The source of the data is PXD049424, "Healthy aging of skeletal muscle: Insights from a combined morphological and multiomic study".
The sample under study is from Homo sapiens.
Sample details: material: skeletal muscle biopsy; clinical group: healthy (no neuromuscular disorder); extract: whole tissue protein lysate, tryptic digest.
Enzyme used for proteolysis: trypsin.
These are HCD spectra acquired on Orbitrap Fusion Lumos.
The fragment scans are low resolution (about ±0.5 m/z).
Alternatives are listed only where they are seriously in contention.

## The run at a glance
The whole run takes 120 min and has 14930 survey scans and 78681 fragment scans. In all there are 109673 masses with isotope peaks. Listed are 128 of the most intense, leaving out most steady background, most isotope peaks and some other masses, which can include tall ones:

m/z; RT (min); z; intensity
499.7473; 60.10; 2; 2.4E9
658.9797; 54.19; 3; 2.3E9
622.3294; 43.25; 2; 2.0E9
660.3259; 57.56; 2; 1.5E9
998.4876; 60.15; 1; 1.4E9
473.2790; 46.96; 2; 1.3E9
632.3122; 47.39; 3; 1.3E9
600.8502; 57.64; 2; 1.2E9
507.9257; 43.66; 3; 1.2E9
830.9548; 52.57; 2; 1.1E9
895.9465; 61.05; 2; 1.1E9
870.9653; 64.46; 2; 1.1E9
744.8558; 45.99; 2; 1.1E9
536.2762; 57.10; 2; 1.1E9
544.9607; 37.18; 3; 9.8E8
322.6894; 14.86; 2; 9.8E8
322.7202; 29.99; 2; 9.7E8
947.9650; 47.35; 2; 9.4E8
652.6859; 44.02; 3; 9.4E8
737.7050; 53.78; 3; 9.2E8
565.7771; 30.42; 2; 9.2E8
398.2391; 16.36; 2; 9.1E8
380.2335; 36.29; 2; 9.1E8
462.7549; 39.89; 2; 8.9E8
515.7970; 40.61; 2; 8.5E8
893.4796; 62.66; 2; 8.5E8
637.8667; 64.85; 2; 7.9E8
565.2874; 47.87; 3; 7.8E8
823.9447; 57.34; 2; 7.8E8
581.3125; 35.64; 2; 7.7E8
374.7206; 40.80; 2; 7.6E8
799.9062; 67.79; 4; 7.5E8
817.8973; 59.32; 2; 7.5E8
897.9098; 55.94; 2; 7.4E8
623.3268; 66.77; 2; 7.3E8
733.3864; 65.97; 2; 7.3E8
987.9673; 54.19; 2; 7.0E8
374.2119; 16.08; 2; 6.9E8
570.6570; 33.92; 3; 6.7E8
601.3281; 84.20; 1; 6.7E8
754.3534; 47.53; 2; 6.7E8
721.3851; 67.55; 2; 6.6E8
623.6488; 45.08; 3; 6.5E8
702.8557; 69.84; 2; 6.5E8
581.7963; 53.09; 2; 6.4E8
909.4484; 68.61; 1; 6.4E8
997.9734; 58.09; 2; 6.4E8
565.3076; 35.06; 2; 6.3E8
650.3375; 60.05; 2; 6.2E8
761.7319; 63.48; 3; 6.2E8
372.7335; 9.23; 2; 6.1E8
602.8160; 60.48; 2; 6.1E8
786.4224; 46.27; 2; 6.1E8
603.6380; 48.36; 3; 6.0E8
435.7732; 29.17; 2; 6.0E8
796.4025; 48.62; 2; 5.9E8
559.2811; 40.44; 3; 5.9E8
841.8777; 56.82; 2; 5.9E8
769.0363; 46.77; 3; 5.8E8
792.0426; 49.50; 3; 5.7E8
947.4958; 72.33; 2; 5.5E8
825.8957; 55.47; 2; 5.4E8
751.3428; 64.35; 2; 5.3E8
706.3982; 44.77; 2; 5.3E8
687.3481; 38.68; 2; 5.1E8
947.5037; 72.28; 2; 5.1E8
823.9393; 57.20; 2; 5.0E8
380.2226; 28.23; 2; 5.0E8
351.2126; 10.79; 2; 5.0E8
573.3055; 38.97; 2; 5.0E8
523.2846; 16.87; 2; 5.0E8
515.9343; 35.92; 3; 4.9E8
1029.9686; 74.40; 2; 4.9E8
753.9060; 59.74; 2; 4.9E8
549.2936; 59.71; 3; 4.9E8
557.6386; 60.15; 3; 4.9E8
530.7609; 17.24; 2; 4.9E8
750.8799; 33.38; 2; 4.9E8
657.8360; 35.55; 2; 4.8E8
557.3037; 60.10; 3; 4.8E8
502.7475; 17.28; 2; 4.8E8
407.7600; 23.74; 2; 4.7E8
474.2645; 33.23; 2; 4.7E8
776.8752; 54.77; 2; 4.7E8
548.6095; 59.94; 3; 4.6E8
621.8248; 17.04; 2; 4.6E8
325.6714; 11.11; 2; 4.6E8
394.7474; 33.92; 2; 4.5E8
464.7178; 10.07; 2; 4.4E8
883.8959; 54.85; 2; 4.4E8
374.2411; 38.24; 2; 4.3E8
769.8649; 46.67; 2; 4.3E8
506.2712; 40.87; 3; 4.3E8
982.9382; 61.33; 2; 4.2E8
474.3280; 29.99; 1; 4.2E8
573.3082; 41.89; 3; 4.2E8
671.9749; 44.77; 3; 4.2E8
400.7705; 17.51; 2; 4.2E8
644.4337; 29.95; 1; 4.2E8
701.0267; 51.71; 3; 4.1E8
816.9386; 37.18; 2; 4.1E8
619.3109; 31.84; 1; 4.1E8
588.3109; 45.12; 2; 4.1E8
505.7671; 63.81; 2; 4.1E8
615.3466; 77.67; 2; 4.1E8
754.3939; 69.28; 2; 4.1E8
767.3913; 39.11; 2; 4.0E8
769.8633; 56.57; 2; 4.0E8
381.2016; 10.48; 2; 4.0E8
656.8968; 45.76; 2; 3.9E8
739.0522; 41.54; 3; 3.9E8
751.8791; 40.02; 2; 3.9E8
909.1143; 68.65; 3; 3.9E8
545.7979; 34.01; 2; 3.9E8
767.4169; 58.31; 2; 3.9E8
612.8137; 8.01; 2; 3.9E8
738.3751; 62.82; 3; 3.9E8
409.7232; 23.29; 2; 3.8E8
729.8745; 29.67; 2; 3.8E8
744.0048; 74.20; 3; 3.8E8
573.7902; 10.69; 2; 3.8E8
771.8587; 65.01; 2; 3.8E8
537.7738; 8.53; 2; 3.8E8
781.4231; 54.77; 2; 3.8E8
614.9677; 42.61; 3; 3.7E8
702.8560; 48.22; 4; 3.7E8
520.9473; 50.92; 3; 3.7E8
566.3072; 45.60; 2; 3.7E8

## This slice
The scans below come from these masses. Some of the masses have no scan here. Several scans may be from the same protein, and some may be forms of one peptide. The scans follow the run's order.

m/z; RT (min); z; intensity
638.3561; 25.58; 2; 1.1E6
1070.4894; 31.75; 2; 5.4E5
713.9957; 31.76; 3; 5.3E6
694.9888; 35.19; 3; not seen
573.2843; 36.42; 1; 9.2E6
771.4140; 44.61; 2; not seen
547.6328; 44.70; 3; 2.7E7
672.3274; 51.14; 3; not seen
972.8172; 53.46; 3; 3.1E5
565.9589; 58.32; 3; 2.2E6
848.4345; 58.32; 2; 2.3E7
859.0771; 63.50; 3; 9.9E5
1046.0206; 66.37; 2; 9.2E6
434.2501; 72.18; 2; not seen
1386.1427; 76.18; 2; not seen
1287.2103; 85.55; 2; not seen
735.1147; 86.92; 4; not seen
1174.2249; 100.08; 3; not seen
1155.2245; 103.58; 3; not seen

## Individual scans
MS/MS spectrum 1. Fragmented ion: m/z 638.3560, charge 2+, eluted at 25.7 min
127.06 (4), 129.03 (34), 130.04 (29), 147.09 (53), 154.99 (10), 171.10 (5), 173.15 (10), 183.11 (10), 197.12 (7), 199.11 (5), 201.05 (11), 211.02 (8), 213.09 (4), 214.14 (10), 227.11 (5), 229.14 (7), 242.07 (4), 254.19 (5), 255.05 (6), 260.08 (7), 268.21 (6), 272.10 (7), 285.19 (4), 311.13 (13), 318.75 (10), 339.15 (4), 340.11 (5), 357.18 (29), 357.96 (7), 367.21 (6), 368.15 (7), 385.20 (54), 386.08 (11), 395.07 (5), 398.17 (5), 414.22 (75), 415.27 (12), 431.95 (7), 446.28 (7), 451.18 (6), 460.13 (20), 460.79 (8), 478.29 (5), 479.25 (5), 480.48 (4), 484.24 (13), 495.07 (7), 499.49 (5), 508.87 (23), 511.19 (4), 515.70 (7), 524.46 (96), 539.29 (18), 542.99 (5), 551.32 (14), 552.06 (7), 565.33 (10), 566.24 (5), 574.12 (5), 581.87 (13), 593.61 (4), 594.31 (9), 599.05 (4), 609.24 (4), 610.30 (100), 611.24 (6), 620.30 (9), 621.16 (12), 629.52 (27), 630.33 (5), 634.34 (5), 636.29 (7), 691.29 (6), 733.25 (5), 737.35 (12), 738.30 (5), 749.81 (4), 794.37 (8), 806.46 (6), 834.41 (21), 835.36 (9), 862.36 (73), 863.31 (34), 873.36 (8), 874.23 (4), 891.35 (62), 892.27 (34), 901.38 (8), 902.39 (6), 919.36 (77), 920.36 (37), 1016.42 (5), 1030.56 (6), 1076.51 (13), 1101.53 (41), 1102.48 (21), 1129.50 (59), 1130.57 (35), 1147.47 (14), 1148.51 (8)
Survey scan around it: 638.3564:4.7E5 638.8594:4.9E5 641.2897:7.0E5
Peptide: LDRPGPPEGPLK (0.99)
From: Titin (TTN, Q8WZ42)
Annotated peaks:
129.03	y1-H2O
147.09	y1
201.05	a2
211.02	b2-H2O
229.14	b2
242.07	y2-H2O
260.08	y2
318.75	b6++
339.15	y3-H2O
340.11	y3-NH3
357.18	y3 or a3
368.15	b3-NH3
385.20	b3
386.08	b3 iso1
414.22	y4
415.27	y4 iso1
446.28	y9++
460.13	b9++
508.87	b10++
511.19	a5
524.46	y10++
539.29	b5
565.33	b11++
581.87	y11++
629.52	prec-H2O++
636.29	b6
733.25	b7
737.35	y7
738.30	y7 iso1
794.37	y8
834.41	a8
862.36	b8
863.31	b8 iso1
873.36	y9-H2O
874.23	y9-H2O iso1
891.35	y9
892.27	y9 iso1
901.38	b9-H2O
919.36	b9
920.36	b9 iso1
1016.42	b10
1030.56	y10-NH3
1129.50	b11
1130.57	b11 iso1

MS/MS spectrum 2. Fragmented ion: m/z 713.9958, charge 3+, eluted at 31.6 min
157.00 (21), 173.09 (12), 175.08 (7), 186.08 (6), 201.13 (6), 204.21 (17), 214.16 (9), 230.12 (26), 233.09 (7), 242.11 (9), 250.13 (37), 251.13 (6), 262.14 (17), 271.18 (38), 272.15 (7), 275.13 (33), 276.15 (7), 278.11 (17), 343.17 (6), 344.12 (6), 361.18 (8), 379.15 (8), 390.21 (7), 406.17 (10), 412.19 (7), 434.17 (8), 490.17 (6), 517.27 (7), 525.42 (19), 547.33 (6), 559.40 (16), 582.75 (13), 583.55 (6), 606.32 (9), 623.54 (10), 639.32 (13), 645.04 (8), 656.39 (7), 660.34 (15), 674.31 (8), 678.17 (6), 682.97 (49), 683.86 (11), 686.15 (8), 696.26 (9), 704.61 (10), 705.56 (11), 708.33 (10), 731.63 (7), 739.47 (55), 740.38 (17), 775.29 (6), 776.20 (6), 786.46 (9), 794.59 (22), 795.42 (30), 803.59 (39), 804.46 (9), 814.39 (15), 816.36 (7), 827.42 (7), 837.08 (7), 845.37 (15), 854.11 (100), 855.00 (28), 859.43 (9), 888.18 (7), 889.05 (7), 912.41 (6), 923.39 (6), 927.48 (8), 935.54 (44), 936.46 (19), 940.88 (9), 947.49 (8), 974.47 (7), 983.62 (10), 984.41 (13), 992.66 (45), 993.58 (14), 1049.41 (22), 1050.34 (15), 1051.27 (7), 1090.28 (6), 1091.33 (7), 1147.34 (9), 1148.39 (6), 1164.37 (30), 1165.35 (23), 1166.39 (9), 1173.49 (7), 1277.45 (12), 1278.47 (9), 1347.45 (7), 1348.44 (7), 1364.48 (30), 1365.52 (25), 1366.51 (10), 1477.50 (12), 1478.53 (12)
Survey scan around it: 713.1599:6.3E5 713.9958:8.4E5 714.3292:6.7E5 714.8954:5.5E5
Peptide: GVNYTQLSIDNC(+57.02)DRNDAGK (0.99)
From: Titin (TTN, Q8WZ42)
Annotated peaks:
157.00	b2
186.08	y2-H2O
204.21	y2
271.18	b3
275.13	y3
390.21	y4
406.17	a4
434.17	b4
517.27	b5-H2O
525.42	y9++
582.75	y10++
639.32	y11++
660.34	y6
682.97	y12++
708.33	prec-H2O+++
739.47	y13++
775.29	y7
776.20	b7
803.59	y14++
854.11	y15++
935.54	y16++ or y8
983.62	y17-H2O++
992.66	y17++
1049.41	y9
1050.34	y9 iso1
1091.33	b10
1164.37	y10
1165.35	y10 iso1
1277.45	y11
1278.47	y11 iso1
1364.48	y12
1477.50	y13
1478.53	y13 iso1

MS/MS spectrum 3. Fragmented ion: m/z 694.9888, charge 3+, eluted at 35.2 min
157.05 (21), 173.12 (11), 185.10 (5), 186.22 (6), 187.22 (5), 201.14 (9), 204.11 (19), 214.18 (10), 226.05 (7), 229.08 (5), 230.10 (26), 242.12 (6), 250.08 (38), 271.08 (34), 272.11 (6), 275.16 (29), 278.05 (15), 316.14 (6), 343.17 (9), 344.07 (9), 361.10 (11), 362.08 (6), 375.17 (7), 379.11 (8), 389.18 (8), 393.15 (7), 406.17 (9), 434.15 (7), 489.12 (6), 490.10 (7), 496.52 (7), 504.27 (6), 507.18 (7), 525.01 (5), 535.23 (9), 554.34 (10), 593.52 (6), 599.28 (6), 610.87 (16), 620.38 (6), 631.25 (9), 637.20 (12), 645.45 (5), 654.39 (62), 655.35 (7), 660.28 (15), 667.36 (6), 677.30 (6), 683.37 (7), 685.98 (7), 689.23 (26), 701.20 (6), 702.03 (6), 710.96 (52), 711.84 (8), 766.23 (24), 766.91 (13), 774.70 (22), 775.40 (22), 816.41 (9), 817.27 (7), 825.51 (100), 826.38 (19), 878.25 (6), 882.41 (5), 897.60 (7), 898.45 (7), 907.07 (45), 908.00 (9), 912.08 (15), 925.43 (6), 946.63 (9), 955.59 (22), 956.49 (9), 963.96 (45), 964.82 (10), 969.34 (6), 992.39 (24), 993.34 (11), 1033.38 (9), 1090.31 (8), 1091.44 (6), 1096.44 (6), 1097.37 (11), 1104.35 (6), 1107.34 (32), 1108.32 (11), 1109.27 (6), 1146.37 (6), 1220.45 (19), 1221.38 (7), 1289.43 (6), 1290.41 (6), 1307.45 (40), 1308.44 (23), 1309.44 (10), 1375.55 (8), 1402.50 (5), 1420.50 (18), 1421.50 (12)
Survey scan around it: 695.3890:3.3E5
Compared with scan 2, the neutral mass is about 57.02 Da lighter. Recurring here: that scan's b2, b3, b4, y2, y3, y6 and y7. Moved by the same mass, divided by the ion's charge: that scan's y9 to 992.39, y10 to 1107.34, y10++ to 554.34, y11 to 1220.45, y11++ to 610.87.
Peptide: GVNYTQLSIDNCDRNDAGK (0.99)
From: Titin (TTN, Q8WZ42)
Annotated peaks:
157.05	b2
204.11	y2
271.08	b3
275.16	y3
406.17	a4
434.15	b4
504.27	y5
507.18	a5
535.23	b5
554.34	y10++
610.87	y11++
654.39	y12++
660.28	y6
689.23	prec-H2O+++
710.96	y13++
774.70	y14++
775.40	y7
816.41	y15-H2O++
825.51	y15++
878.25	y8
907.07	y16++
963.96	y17++
992.39	y9
993.34	y9 iso1
1107.34	y10
1108.32	y10 iso1
1220.45	y11
1221.38	y11 iso1
1307.45	y12
1420.50	y13
1421.50	y13 iso1

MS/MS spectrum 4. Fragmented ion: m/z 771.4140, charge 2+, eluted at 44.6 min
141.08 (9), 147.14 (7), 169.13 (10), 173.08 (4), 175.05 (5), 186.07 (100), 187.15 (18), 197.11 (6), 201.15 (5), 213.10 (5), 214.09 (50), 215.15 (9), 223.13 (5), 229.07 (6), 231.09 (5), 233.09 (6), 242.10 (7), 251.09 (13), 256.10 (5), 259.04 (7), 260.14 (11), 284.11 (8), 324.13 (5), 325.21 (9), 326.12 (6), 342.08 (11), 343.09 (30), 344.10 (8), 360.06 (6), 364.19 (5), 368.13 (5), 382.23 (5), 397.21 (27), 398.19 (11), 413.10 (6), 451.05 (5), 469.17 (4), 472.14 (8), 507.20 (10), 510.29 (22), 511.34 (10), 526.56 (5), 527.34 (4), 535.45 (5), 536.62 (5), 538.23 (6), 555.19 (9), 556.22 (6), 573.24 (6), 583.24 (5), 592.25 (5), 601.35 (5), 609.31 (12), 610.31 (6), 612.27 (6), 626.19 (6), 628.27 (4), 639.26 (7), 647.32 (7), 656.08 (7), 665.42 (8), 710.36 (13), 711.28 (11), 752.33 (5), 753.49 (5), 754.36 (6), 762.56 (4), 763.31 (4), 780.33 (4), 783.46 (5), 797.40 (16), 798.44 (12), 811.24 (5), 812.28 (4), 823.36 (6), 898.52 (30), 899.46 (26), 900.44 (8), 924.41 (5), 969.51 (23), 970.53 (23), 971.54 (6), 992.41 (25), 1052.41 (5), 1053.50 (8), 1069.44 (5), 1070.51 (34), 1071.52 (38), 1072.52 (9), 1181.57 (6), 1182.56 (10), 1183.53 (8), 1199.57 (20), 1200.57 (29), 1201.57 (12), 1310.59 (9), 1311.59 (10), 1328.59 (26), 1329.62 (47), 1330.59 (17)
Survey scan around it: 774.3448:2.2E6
Peptide: NVEETATSTVLHIK (0.99)
From: Titin (TTN, Q8WZ42)
Annotated peaks:
147.14	y1
186.07	a2
197.11	b2-NH3
214.09	b2
242.10	y2-H2O
260.14	y2
325.21	b3-H2O
343.09	b3
397.21	y3
472.14	b4
510.29	y4
511.34	y4 iso1
555.19	b5-H2O
573.24	b5
609.31	y5
610.31	y5 iso1
626.19	b6-H2O
710.36	y6
780.33	y7-NH3
797.40	y7
898.52	y8
969.51	y9
1053.50	y10-NH3
1070.51	y10
1181.57	y11-H2O
1182.56	y11-NH3
1183.53	y11-NH3 iso1
1199.57	y11
1310.59	y12-H2O
1311.59	y12-NH3
1328.59	y12

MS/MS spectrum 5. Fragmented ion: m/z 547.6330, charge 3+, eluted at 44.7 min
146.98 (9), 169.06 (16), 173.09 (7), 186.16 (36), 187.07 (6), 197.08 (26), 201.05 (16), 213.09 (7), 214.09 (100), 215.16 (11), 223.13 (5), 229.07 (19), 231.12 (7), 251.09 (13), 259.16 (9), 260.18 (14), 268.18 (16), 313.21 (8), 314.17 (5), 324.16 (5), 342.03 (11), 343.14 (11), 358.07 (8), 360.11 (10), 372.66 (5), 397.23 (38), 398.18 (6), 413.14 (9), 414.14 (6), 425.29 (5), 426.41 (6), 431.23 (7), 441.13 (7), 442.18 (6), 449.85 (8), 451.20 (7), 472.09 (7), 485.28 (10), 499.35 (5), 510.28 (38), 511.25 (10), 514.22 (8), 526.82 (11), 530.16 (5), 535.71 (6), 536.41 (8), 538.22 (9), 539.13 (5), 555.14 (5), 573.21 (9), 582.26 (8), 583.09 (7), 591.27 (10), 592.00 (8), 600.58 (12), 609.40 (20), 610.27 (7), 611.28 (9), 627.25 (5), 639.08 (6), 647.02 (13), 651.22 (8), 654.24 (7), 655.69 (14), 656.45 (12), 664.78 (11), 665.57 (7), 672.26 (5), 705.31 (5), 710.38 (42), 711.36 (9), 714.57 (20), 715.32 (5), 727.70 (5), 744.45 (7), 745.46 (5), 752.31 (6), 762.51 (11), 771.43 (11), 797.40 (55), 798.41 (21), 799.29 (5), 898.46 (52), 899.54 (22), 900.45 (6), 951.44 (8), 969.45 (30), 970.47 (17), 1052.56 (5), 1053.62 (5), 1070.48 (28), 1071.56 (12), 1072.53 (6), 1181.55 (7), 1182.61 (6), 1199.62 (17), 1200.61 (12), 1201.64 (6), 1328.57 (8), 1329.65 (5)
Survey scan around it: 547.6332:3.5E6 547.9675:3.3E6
Relative to scan 4, the neutral mass is about 99.06 Da heavier. Recurring here: that scan's y5, y6, y7, y8, y9, y10, y11 and y12. Moved by the same mass: that scan's b2 to 313.21 (b3 here), b5 to 672.26 (b6 here).
Peptide: VNVEETATSTVLHIK (0.99)
From: Titin (TTN, Q8WZ42)
Annotated peaks:
146.98	y1
186.16	a2
197.08	b2-NH3
214.09	b2
260.18	y2
313.21	b3
397.23	y3
398.18	y3 iso1
449.85	y8++
485.28	y9++
510.28	y4
511.25	y4 iso1
526.82	y10-H2O++
535.71	y10++
591.27	y11-H2O++ or y5-H2O
600.58	y11++
609.40	y5
610.27	y5 iso1
654.24	b6-H2O
664.78	y12++
672.26	b6
710.38	y6
711.36	y6 iso1
714.57	y13++
762.51	y14-H2O++
771.43	y14++
797.40	y7
798.41	y7 iso1
898.46	y8
899.54	y8 iso1
969.45	y9
970.47	y9 iso1
1052.56	y10-H2O
1070.48	y10
1071.56	y10 iso1
1181.55	y11-H2O
1199.62	y11
1200.61	y11 iso1
1328.57	y12
1329.65	y12 iso1

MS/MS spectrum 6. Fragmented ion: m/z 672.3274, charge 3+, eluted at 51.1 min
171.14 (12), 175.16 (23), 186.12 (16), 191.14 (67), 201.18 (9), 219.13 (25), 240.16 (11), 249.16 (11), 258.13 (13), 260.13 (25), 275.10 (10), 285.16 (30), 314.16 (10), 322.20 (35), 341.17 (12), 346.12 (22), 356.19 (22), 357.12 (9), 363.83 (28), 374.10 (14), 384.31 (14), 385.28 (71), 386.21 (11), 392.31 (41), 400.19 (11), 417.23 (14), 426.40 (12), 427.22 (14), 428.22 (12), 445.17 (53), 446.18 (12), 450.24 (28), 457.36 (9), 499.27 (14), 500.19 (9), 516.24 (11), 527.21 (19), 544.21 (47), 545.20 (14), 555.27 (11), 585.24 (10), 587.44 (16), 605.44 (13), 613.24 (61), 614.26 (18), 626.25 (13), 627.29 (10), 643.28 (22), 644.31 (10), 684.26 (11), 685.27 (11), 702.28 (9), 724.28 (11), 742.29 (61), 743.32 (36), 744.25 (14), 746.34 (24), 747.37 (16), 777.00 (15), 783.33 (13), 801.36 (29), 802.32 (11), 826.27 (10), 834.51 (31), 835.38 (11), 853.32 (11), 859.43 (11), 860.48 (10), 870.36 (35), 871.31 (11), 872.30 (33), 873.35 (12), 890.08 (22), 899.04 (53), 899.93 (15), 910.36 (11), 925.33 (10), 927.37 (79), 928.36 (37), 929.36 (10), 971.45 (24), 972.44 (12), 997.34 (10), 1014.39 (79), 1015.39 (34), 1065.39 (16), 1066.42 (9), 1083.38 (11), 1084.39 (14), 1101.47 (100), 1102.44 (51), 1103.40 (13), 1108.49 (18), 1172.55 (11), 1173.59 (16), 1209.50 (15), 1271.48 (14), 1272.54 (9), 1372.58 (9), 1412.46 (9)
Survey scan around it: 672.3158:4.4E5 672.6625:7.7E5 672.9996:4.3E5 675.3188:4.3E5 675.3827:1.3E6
Peptide: VC(+57.02)NAVVTGLSSGQEYQFR (0.99)
From: Titin (TTN, Q8WZ42)
Annotated peaks:
175.16	y1
260.13	b2
322.20	y2
346.12	a3
374.10	b3
445.17	b4
446.18	b4 iso1
450.24	y3
516.24	a5
527.21	b5-NH3
544.21	b5
545.20	b5 iso1
613.24	y4
614.26	y4 iso1
626.25	b6-NH3
643.28	b6
644.31	b6 iso1
702.28	b14++
724.28	y5-H2O
742.29	y5
743.32	y5 iso1
783.33	b8-H2O or b15++
801.36	b8
802.32	b8 iso1
853.32	y6-NH3
870.36	y6
871.31	y6 iso1
910.36	y7-NH3
927.37	y7
928.36	y7 iso1
1014.39	y8
1015.39	y8 iso1
1101.47	y9
1102.44	y9 iso1
1271.48	y11
1272.54	y11 iso1
1372.58	y12

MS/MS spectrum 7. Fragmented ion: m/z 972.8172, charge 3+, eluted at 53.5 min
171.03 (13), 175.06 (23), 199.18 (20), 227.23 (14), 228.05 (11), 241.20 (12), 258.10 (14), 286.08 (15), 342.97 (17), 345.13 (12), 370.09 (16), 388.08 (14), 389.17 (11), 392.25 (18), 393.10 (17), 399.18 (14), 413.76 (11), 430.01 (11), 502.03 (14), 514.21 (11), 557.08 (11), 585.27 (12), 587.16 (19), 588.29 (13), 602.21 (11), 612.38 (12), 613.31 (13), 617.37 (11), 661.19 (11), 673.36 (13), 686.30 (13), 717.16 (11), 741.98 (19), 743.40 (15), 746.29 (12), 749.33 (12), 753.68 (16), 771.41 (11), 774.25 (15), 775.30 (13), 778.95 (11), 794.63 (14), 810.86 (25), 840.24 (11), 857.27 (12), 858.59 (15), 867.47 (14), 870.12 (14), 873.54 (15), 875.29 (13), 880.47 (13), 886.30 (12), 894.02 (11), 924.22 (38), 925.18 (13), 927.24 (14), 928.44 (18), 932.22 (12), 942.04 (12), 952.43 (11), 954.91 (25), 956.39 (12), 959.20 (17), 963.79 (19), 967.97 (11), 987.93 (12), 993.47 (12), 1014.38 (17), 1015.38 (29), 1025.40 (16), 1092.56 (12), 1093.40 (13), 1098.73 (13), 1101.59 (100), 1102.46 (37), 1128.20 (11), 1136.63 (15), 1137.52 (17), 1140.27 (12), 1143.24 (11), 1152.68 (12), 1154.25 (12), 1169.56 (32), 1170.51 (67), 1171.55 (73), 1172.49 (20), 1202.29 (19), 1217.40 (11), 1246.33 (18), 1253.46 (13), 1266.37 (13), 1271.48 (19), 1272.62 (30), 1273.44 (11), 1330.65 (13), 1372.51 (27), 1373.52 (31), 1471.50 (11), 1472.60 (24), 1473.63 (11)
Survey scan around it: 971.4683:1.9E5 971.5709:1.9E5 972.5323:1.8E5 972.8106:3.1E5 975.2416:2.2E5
Peptide: WSIVAESKVC(+57.02)NAVVTGLSSGQEYQFR with an M+1 precursor (0.65) / WSIVAESKVC(+57.02)NAVVTGLSSGQ(+0.98)EYQFR (0.10)
From: Titin (TTN, Q8WZ42), if the peptide is right
Annotated peaks (best match):
175.06	y1
613.31	y4
673.36	b12++
686.30	b6
927.24	y7
1014.38	y8
1101.59	y9
1102.46	y9 iso1
1171.55	y21-NH3++ or y21-H2O++
1253.46	y11-H2O
1271.48	y11
1372.51	y12

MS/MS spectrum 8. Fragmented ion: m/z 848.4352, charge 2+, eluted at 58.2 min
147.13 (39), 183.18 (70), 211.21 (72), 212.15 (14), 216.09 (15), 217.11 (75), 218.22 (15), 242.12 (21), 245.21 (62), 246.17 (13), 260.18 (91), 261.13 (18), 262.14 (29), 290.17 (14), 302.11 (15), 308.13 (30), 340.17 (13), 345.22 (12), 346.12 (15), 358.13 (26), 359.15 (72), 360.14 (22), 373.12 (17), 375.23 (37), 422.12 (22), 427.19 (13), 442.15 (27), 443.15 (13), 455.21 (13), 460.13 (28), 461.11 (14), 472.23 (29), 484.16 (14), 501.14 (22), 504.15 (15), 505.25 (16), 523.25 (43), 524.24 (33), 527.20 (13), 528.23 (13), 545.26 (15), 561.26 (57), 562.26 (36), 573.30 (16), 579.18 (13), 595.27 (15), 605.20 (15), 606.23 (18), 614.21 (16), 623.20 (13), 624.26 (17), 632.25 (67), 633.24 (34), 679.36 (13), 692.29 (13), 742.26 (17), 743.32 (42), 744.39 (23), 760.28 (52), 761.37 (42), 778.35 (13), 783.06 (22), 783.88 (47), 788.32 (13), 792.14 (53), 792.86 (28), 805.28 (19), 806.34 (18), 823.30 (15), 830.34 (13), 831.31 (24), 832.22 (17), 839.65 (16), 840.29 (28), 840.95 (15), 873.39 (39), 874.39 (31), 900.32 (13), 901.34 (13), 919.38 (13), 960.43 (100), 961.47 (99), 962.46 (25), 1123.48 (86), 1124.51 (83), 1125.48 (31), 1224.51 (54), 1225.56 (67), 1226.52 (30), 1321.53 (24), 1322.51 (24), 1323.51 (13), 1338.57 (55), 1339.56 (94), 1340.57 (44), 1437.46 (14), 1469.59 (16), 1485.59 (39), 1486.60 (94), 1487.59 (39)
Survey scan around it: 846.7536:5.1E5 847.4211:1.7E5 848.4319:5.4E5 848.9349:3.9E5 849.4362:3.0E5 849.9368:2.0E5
Peptide: LPFNTYSIQAGEDLK (0.99)
From: Titin (TTN, Q8WZ42)
Annotated peaks:
147.13	y1
183.18	a2
211.21	b2
242.12	y2-H2O
260.18	y2
340.17	b3-H2O
358.13	b3
375.23	y3
455.21	b4-NH3
472.23	b4
504.15	y4
545.26	a5
561.26	y5
573.30	b5
614.21	y6-H2O
632.25	y6
633.24	y6 iso1
743.32	y13++ or y7-NH3
760.28	y7
792.14	y14++
805.28	b7-H2O
823.30	b7
839.65	prec-H2O++
873.39	y8
919.38	b8-NH3
960.43	y9
1123.48	y10
1224.51	y11
1321.53	b12
1322.51	b12 iso1
1338.57	y12
1485.59	y13

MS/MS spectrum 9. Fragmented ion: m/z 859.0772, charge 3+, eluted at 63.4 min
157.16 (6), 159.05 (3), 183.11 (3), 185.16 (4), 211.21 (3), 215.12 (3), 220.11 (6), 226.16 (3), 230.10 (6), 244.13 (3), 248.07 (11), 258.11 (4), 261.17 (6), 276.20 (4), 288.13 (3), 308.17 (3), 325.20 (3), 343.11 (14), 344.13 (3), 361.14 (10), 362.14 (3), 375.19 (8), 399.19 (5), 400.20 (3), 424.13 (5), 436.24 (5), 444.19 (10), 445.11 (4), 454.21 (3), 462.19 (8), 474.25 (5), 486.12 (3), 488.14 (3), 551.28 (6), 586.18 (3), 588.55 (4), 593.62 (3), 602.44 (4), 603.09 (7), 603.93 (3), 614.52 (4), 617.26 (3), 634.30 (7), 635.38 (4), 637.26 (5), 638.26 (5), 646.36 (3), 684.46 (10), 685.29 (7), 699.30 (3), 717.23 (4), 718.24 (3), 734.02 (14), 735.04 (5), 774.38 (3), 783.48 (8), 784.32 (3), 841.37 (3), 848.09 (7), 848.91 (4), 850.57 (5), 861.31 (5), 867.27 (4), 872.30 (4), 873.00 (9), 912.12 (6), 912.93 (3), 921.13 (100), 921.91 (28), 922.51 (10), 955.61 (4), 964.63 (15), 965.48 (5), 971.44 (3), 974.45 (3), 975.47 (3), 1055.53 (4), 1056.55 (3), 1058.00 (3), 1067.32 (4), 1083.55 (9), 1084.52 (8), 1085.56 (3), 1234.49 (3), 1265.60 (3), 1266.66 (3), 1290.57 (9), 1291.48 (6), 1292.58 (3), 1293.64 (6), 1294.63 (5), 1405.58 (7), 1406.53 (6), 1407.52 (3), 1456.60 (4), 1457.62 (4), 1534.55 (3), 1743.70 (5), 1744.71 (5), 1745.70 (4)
Peptide: C(+57.02)SLTWSPPLQDGGSDISHYVVEK (0.99)
From: Titin (TTN, Q8WZ42)
Annotated peaks:
159.05	imm W
220.11	a2
230.10	b2-H2O
248.07	b2
258.11	y2-H2O
276.20	y2
343.11	b3-H2O
361.14	b3
362.14	b3 iso1
375.19	y3
444.19	b4-H2O
445.11	b4-H2O iso1
462.19	b4
474.25	y4
617.26	y11++
717.23	b6-H2O
774.38	y6
921.13	y17++
964.63	y18++
974.45	y8
1290.57	y12
1291.48	y12 iso1
1405.58	y13
1406.53	y13 iso1

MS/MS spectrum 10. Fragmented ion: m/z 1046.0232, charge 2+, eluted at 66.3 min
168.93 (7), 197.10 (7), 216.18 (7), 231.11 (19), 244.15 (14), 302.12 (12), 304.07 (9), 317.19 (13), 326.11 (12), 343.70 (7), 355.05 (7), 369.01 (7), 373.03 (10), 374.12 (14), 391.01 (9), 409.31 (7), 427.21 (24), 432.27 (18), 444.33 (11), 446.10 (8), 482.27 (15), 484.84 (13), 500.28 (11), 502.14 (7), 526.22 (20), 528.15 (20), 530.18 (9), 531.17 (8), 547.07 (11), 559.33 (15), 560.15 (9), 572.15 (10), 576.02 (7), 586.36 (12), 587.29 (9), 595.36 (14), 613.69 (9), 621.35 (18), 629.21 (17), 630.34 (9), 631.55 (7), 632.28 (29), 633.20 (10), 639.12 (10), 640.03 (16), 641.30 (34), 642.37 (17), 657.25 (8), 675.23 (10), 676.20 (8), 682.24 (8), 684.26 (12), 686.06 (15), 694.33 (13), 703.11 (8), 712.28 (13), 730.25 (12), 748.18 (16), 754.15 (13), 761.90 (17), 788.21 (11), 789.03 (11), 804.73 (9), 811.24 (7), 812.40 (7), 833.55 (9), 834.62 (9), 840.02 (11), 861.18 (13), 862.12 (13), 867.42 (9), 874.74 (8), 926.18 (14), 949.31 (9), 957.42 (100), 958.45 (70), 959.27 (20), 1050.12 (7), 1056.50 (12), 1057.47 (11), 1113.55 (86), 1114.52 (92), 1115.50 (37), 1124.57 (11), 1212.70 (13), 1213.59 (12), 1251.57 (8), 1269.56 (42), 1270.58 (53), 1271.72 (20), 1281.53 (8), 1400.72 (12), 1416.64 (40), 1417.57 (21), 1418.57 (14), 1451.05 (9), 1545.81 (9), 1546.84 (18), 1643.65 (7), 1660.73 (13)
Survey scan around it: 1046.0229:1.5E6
Peptide: VMAEN(+0.98)EFGVGVPVETVDAVK (0.90)
From: Titin (TTN, Q8WZ42)
Annotated peaks:
231.11	b2
302.12	b3
317.19	y3
432.27	y4
528.15	b5-H2O
632.28	y6
633.20	y6 iso1
657.25	b6-H2O
675.23	b6
861.18	b8-H2O
957.42	y9
958.45	y9 iso1
1056.50	y10
1113.55	y11
1212.70	y12
1269.56	y13
1416.64	y14
1417.57	y14 iso1
1545.81	y15
1643.65	y16-NH3
1660.73	y16

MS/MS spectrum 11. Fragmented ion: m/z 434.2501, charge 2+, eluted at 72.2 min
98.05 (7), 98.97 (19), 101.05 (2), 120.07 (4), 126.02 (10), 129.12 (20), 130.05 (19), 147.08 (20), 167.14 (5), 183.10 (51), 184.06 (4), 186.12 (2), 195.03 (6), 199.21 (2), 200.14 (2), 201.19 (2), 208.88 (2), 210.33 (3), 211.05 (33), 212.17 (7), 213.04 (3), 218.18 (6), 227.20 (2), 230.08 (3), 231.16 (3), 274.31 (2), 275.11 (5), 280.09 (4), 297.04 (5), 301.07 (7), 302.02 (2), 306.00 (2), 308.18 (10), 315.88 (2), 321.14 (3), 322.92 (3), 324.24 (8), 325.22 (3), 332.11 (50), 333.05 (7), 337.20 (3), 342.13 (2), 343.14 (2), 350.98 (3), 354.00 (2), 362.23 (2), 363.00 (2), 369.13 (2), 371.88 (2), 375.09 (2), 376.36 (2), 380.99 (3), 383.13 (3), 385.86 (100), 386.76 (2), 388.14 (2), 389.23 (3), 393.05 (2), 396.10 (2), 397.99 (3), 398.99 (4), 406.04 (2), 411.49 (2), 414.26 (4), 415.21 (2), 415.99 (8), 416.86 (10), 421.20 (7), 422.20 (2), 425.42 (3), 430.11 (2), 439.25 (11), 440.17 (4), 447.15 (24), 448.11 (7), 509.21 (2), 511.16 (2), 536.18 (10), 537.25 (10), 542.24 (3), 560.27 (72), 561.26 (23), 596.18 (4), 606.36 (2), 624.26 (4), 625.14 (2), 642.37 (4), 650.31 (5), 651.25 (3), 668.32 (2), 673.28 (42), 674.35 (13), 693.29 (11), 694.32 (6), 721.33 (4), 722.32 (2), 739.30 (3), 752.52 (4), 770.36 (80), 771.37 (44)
Peptide: PPLIDGGAK (0.50) / PPIIDGGAK (0.50)
I/L variants: identical fragment masses.
From: Titin (TTN, Q8WZ42)
Annotated peaks (best match):
129.12	y1-H2O
147.08	y1
195.03	b2
218.18	y2
275.11	y3
280.09	a3
308.18	b3
332.11	y4
385.86	y8++
421.20	b4
422.20	b4 iso1
447.15	y5
448.11	y5 iso1
536.18	b5
542.24	y6-H2O
560.27	y6
561.26	y6 iso1
650.31	b7
673.28	y7
674.35	y7 iso1
693.29	a8
721.33	b8
722.32	b8 iso1
770.36	y8
771.37	y8 iso1

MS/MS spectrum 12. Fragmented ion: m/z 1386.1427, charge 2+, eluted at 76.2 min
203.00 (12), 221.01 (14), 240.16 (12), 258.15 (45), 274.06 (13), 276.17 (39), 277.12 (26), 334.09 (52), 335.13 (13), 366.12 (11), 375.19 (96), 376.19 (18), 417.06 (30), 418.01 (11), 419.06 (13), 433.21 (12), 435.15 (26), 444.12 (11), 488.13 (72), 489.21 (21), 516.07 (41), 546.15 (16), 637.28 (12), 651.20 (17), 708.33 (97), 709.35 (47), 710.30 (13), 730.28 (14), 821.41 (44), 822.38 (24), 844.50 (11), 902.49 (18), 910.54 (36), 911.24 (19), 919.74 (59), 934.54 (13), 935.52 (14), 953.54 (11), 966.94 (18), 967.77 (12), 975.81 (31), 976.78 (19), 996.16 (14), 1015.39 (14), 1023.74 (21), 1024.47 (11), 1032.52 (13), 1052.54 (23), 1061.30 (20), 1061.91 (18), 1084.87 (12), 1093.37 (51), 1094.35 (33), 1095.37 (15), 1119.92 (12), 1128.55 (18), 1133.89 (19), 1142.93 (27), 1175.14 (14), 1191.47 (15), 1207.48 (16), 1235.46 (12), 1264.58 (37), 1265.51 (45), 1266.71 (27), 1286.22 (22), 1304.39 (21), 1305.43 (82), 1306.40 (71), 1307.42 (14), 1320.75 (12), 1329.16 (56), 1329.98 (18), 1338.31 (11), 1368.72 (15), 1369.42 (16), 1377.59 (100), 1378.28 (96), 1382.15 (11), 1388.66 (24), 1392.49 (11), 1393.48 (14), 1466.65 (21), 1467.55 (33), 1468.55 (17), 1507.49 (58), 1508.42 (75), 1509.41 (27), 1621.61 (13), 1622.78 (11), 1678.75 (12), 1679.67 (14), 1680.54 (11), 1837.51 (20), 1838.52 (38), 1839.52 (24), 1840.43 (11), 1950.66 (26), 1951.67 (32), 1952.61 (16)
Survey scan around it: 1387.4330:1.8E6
Peptide: DSMTVCWNRPDSDGGSEIIGYIVEK (0.99)
From: Titin (TTN, Q8WZ42)
Annotated peaks:
203.00	b2
276.17	y2
334.09	b3
375.19	y3
376.19	y3 iso1
417.06	b4-H2O
418.01	b4-H2O iso1
435.15	b4
488.13	y4
489.21	y4 iso1
516.07	b5-H2O
637.28	b6
651.20	y5
708.33	y6
709.35	y6 iso1
821.41	y7
822.38	y7 iso1
934.54	y8
975.81	b18++
1032.52	b19++
1093.37	b9
1094.35	b9 iso1
1207.48	y11
1264.58	y12
1305.43	b11
1306.40	b11 iso1
1392.49	b12
1466.65	y14
1507.49	b13
1621.61	b15
1622.78	b15 iso1
1678.75	y16
1679.67	y16 iso1
1837.51	b17
1950.66	b18
1951.67	b18 iso1

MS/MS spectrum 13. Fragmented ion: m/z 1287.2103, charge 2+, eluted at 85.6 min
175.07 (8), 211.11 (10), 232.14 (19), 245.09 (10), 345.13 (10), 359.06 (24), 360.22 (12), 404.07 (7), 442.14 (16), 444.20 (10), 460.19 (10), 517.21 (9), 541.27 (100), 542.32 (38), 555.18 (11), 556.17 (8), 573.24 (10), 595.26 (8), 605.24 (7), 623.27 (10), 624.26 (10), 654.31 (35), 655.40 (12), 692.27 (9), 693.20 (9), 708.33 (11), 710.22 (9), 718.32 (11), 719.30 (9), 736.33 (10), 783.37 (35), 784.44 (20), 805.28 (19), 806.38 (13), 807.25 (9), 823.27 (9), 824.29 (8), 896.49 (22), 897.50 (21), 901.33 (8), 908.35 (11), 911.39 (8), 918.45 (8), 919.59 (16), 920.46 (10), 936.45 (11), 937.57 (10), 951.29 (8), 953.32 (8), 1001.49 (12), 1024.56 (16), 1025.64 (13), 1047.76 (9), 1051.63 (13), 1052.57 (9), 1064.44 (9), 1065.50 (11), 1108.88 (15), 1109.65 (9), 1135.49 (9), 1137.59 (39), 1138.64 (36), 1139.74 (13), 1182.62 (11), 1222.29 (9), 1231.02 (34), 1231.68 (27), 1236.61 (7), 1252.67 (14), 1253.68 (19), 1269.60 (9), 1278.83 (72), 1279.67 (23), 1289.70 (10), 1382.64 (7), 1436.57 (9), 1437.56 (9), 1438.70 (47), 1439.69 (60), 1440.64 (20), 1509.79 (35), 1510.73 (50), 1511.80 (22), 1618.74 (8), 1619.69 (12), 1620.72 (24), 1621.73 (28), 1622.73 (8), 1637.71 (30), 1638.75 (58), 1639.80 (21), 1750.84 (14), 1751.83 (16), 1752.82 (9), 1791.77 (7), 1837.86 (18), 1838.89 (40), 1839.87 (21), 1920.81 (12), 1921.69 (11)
Against scan 8, the neutral mass is about 877.55 Da heavier. The peaks in common include that scan's b2, b5 and b7. Moved by the same mass: that scan's y1 to 1024.56 (y9 here), y2 to 1137.59 (y10 here), y3 to 1252.67 (y11 here), y5 to 1438.70 (y13 here), y6 to 1509.79 (y14 here).
Peptide: LPFNTYSIQAGEDLKIEIPVIGR (0.99)
From: Titin (TTN, Q8WZ42)
Annotated peaks:
175.07	y1
211.11	b2
232.14	y2
345.13	y3
444.20	y4
541.27	y5
542.32	y5 iso1
555.18	b5-H2O
573.24	b5
654.31	y6
655.40	y6 iso1
708.33	a6
718.32	b6-H2O
736.33	b6
783.37	y7
784.44	y7 iso1
805.28	b7-H2O
823.27	b7
896.49	y8
908.35	a8
918.45	b8-H2O
919.59	y17++
936.45	b8
951.29	b17-H2O++
1024.56	y9
1025.64	y9 iso1
1051.63	y19++
1064.44	b9
1065.50	b19++
1135.49	b10
1137.59	y10
1231.02	y22++
1252.67	y11
1436.57	b13
1437.56	b13 iso1
1438.70	y13
1509.79	y14
1637.71	y15
1750.84	y16
1751.83	y16 iso1
1837.86	y17

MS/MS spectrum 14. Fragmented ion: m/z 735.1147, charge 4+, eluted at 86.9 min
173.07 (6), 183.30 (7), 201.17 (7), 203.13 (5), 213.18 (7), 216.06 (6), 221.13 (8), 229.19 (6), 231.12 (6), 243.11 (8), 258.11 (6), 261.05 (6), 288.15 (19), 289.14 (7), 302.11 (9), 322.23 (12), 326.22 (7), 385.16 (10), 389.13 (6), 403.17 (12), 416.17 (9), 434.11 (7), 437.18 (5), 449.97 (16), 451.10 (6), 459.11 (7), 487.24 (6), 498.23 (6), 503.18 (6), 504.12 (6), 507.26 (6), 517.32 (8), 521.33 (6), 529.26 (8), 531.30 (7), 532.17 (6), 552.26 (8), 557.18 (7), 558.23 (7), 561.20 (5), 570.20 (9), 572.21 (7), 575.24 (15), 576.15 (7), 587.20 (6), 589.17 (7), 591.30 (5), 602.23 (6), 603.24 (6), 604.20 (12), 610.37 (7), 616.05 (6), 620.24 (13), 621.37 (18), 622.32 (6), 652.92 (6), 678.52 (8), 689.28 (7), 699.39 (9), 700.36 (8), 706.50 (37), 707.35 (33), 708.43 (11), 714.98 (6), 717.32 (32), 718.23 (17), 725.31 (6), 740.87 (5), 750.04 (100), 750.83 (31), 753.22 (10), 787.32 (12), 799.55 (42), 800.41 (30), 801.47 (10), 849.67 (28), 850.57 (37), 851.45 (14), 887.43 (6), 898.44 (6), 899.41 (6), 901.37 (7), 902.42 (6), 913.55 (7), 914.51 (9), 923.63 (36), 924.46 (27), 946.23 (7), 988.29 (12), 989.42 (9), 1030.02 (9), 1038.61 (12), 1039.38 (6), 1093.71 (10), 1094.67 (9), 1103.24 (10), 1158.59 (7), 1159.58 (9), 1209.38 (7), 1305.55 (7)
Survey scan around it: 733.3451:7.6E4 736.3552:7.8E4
Peptide: ASFTNVLETEFTVSGLVEDQRYEFR (0.99)
From: Titin (TTN, Q8WZ42)
Annotated peaks:
288.15	b3-H2O
322.23	y2
449.97	y6++
503.18	b5-H2O
521.33	b5
603.24	b6-NH3
620.24	b6
621.37	y9++
706.50	y11++
750.04	y12++
799.55	y13++
914.51	y15-H2O++
923.63	y15++
988.29	y16++
1038.61	y17++
1103.24	y18++
1159.58	y19++

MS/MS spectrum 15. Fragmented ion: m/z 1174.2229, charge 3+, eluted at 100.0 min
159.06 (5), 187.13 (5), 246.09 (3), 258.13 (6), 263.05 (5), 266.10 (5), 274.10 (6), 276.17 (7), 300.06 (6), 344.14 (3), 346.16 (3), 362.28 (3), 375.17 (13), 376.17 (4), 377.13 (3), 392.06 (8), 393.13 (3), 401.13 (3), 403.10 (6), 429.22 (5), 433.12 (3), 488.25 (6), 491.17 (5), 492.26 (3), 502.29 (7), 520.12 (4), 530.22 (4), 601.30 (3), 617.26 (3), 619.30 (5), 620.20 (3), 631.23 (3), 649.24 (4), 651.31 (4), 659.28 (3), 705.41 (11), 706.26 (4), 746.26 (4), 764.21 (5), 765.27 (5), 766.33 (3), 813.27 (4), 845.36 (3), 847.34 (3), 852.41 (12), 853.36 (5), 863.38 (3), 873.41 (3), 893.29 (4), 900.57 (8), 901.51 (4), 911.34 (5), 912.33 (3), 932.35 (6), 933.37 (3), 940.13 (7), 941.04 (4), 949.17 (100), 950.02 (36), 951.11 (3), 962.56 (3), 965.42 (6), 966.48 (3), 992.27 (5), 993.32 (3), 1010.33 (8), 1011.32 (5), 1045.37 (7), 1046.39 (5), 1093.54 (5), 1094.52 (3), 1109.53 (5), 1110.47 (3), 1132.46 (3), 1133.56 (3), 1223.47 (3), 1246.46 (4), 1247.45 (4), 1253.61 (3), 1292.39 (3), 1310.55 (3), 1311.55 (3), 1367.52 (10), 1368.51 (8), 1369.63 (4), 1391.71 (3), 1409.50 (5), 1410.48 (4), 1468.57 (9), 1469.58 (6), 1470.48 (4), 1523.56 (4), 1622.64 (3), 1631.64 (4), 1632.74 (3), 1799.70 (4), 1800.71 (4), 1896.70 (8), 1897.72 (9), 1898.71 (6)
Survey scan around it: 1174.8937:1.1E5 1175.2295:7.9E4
Peptide: FDEVSADFVVISWEPPAYTGGC(+57.02)QISNYIVEK (0.99)
From: Titin (TTN, Q8WZ42)
Annotated peaks:
159.06	imm W
258.13	y2-H2O
263.05	b2
276.17	y2
375.17	y3
376.17	y3 iso1
392.06	b3
393.13	b3 iso1
488.25	y4
491.17	b4
631.23	b6-H2O
649.24	b6
651.31	y5
746.26	b7-H2O
764.21	b7
893.29	b8-H2O
911.34	b8
912.33	b8 iso1
949.17	y17++
965.42	y8
966.48	y8 iso1
1010.33	b9
1011.32	b9 iso1
1093.54	y9
1094.52	y9 iso1
1109.53	b10
1110.47	b10 iso1
1253.61	y10
1310.55	y11
1311.55	y11 iso1
1367.52	y12
1368.51	y12 iso1
1468.57	y13
1469.58	y13 iso1
1631.64	y14
1632.74	y14 iso1
1799.70	y16
1800.71	y16 iso1

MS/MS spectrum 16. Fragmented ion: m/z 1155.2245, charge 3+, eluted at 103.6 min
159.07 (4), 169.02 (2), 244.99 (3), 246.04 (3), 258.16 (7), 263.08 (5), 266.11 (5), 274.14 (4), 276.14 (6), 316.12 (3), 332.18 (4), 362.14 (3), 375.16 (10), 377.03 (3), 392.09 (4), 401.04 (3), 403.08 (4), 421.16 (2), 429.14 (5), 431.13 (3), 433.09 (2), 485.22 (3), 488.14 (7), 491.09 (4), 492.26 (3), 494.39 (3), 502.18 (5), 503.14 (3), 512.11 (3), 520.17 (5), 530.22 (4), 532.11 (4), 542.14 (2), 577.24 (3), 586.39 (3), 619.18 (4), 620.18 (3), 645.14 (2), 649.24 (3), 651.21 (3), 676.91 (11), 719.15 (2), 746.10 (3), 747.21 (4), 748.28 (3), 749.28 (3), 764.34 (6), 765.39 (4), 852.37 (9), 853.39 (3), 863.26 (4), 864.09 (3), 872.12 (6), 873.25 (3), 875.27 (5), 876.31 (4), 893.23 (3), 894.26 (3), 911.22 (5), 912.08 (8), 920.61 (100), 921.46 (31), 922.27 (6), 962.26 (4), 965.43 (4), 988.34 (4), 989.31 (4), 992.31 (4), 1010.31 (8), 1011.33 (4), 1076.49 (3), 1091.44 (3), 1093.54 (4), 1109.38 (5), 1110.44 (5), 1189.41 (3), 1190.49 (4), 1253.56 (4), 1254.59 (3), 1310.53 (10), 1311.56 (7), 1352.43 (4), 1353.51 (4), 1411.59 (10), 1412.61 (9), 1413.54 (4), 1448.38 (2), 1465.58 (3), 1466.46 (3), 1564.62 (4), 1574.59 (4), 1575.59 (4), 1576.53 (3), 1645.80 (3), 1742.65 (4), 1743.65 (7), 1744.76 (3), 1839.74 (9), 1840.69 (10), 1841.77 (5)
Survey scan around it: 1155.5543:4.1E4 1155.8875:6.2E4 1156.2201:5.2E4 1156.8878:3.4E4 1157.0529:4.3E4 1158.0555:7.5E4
Against scan 15, this peptide measures about 57.00 Da lighter. Shared peaks include scan 15's b9, b10, y2, y3, y4, y5, y8 and y9. Shifted by that mass: that scan's y11 to 1253.56, y12 to 1310.53, y13 to 1411.59, y14 to 1574.59, y16 to 1742.65.
Peptide: FDEVSADFVVISWEPPAYTGGCQISNYIVEK (0.99)
From: Titin (TTN, Q8WZ42)
Annotated peaks:
159.07	imm W
263.08	b2
276.14	y2
375.16	y3
392.09	b3
488.14	y4
491.09	b4
649.24	b6
651.21	y5
764.34	b7
852.37	y7
853.39	y7 iso1
911.22	b8
920.61	y17++
965.43	y8
992.31	b9-H2O
1010.31	b9
1011.33	b9 iso1
1076.49	y9-NH3
1091.44	b10-H2O
1093.54	y9
1109.38	b10
1253.56	y11
1254.59	y11 iso1
1310.53	y12
1311.56	y12 iso1
1411.59	y13
1412.61	y13 iso1
1574.59	y14
1575.59	y14 iso1
1645.80	y15
1742.65	y16
1839.74	y17
1840.69	y17 iso1

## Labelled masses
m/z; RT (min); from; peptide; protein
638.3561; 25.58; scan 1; LDRPGPPEGPLK; TTN
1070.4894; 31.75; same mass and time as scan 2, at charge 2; GVNYTQLSIDNC(+57.02)DRNDAGK; TTN
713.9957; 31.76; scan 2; GVNYTQLSIDNC(+57.02)DRNDAGK; TTN
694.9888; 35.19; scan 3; GVNYTQLSIDNCDRNDAGK; TTN
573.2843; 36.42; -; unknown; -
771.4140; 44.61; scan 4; NVEETATSTVLHIK; TTN
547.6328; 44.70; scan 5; VNVEETATSTVLHIK; TTN
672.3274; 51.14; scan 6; VC(+57.02)NAVVTGLSSGQEYQFR; TTN
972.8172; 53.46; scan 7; WSIVAESKVC(+57.02)NAVVTGLSSGQEYQFR with an M+1 precursor (uncertain); TTN, if the peptide is right
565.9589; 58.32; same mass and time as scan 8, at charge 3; LPFNTYSIQAGEDLK; TTN
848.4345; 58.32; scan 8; LPFNTYSIQAGEDLK; TTN
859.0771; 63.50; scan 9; C(+57.02)SLTWSPPLQDGGSDISHYVVEK; TTN
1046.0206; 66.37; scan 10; VMAEN(+0.98)EFGVGVPVETVDAVK; TTN
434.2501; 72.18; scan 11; PPLIDGGAK (I or L uncertain); TTN
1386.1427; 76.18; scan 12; DSMTVCWNRPDSDGGSEIIGYIVEK; TTN
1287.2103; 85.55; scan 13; LPFNTYSIQAGEDLKIEIPVIGR; TTN
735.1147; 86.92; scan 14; ASFTNVLETEFTVSGLVEDQRYEFR; TTN
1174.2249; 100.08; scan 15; FDEVSADFVVISWEPPAYTGGC(+57.02)QISNYIVEK; TTN
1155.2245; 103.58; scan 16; FDEVSADFVVISWEPPAYTGGCQISNYIVEK; TTN

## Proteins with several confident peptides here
- Scans 1, 2, 3, 4, 5, 6, 8, 9, 10, 11, 12, 13, 14, 15 and 16: 13 peptides of Titin (TTN, Q8WZ42). These scans cover residues 24663-24685, 24760-24784, 25001-25019, 25065-25073, 25116-25135, 25194-25211, 25243-25265, 25285-25299, 25341-25371, 25579-25603 and 25726-25737 of its 34350 residues. Scan 7 may belong here too.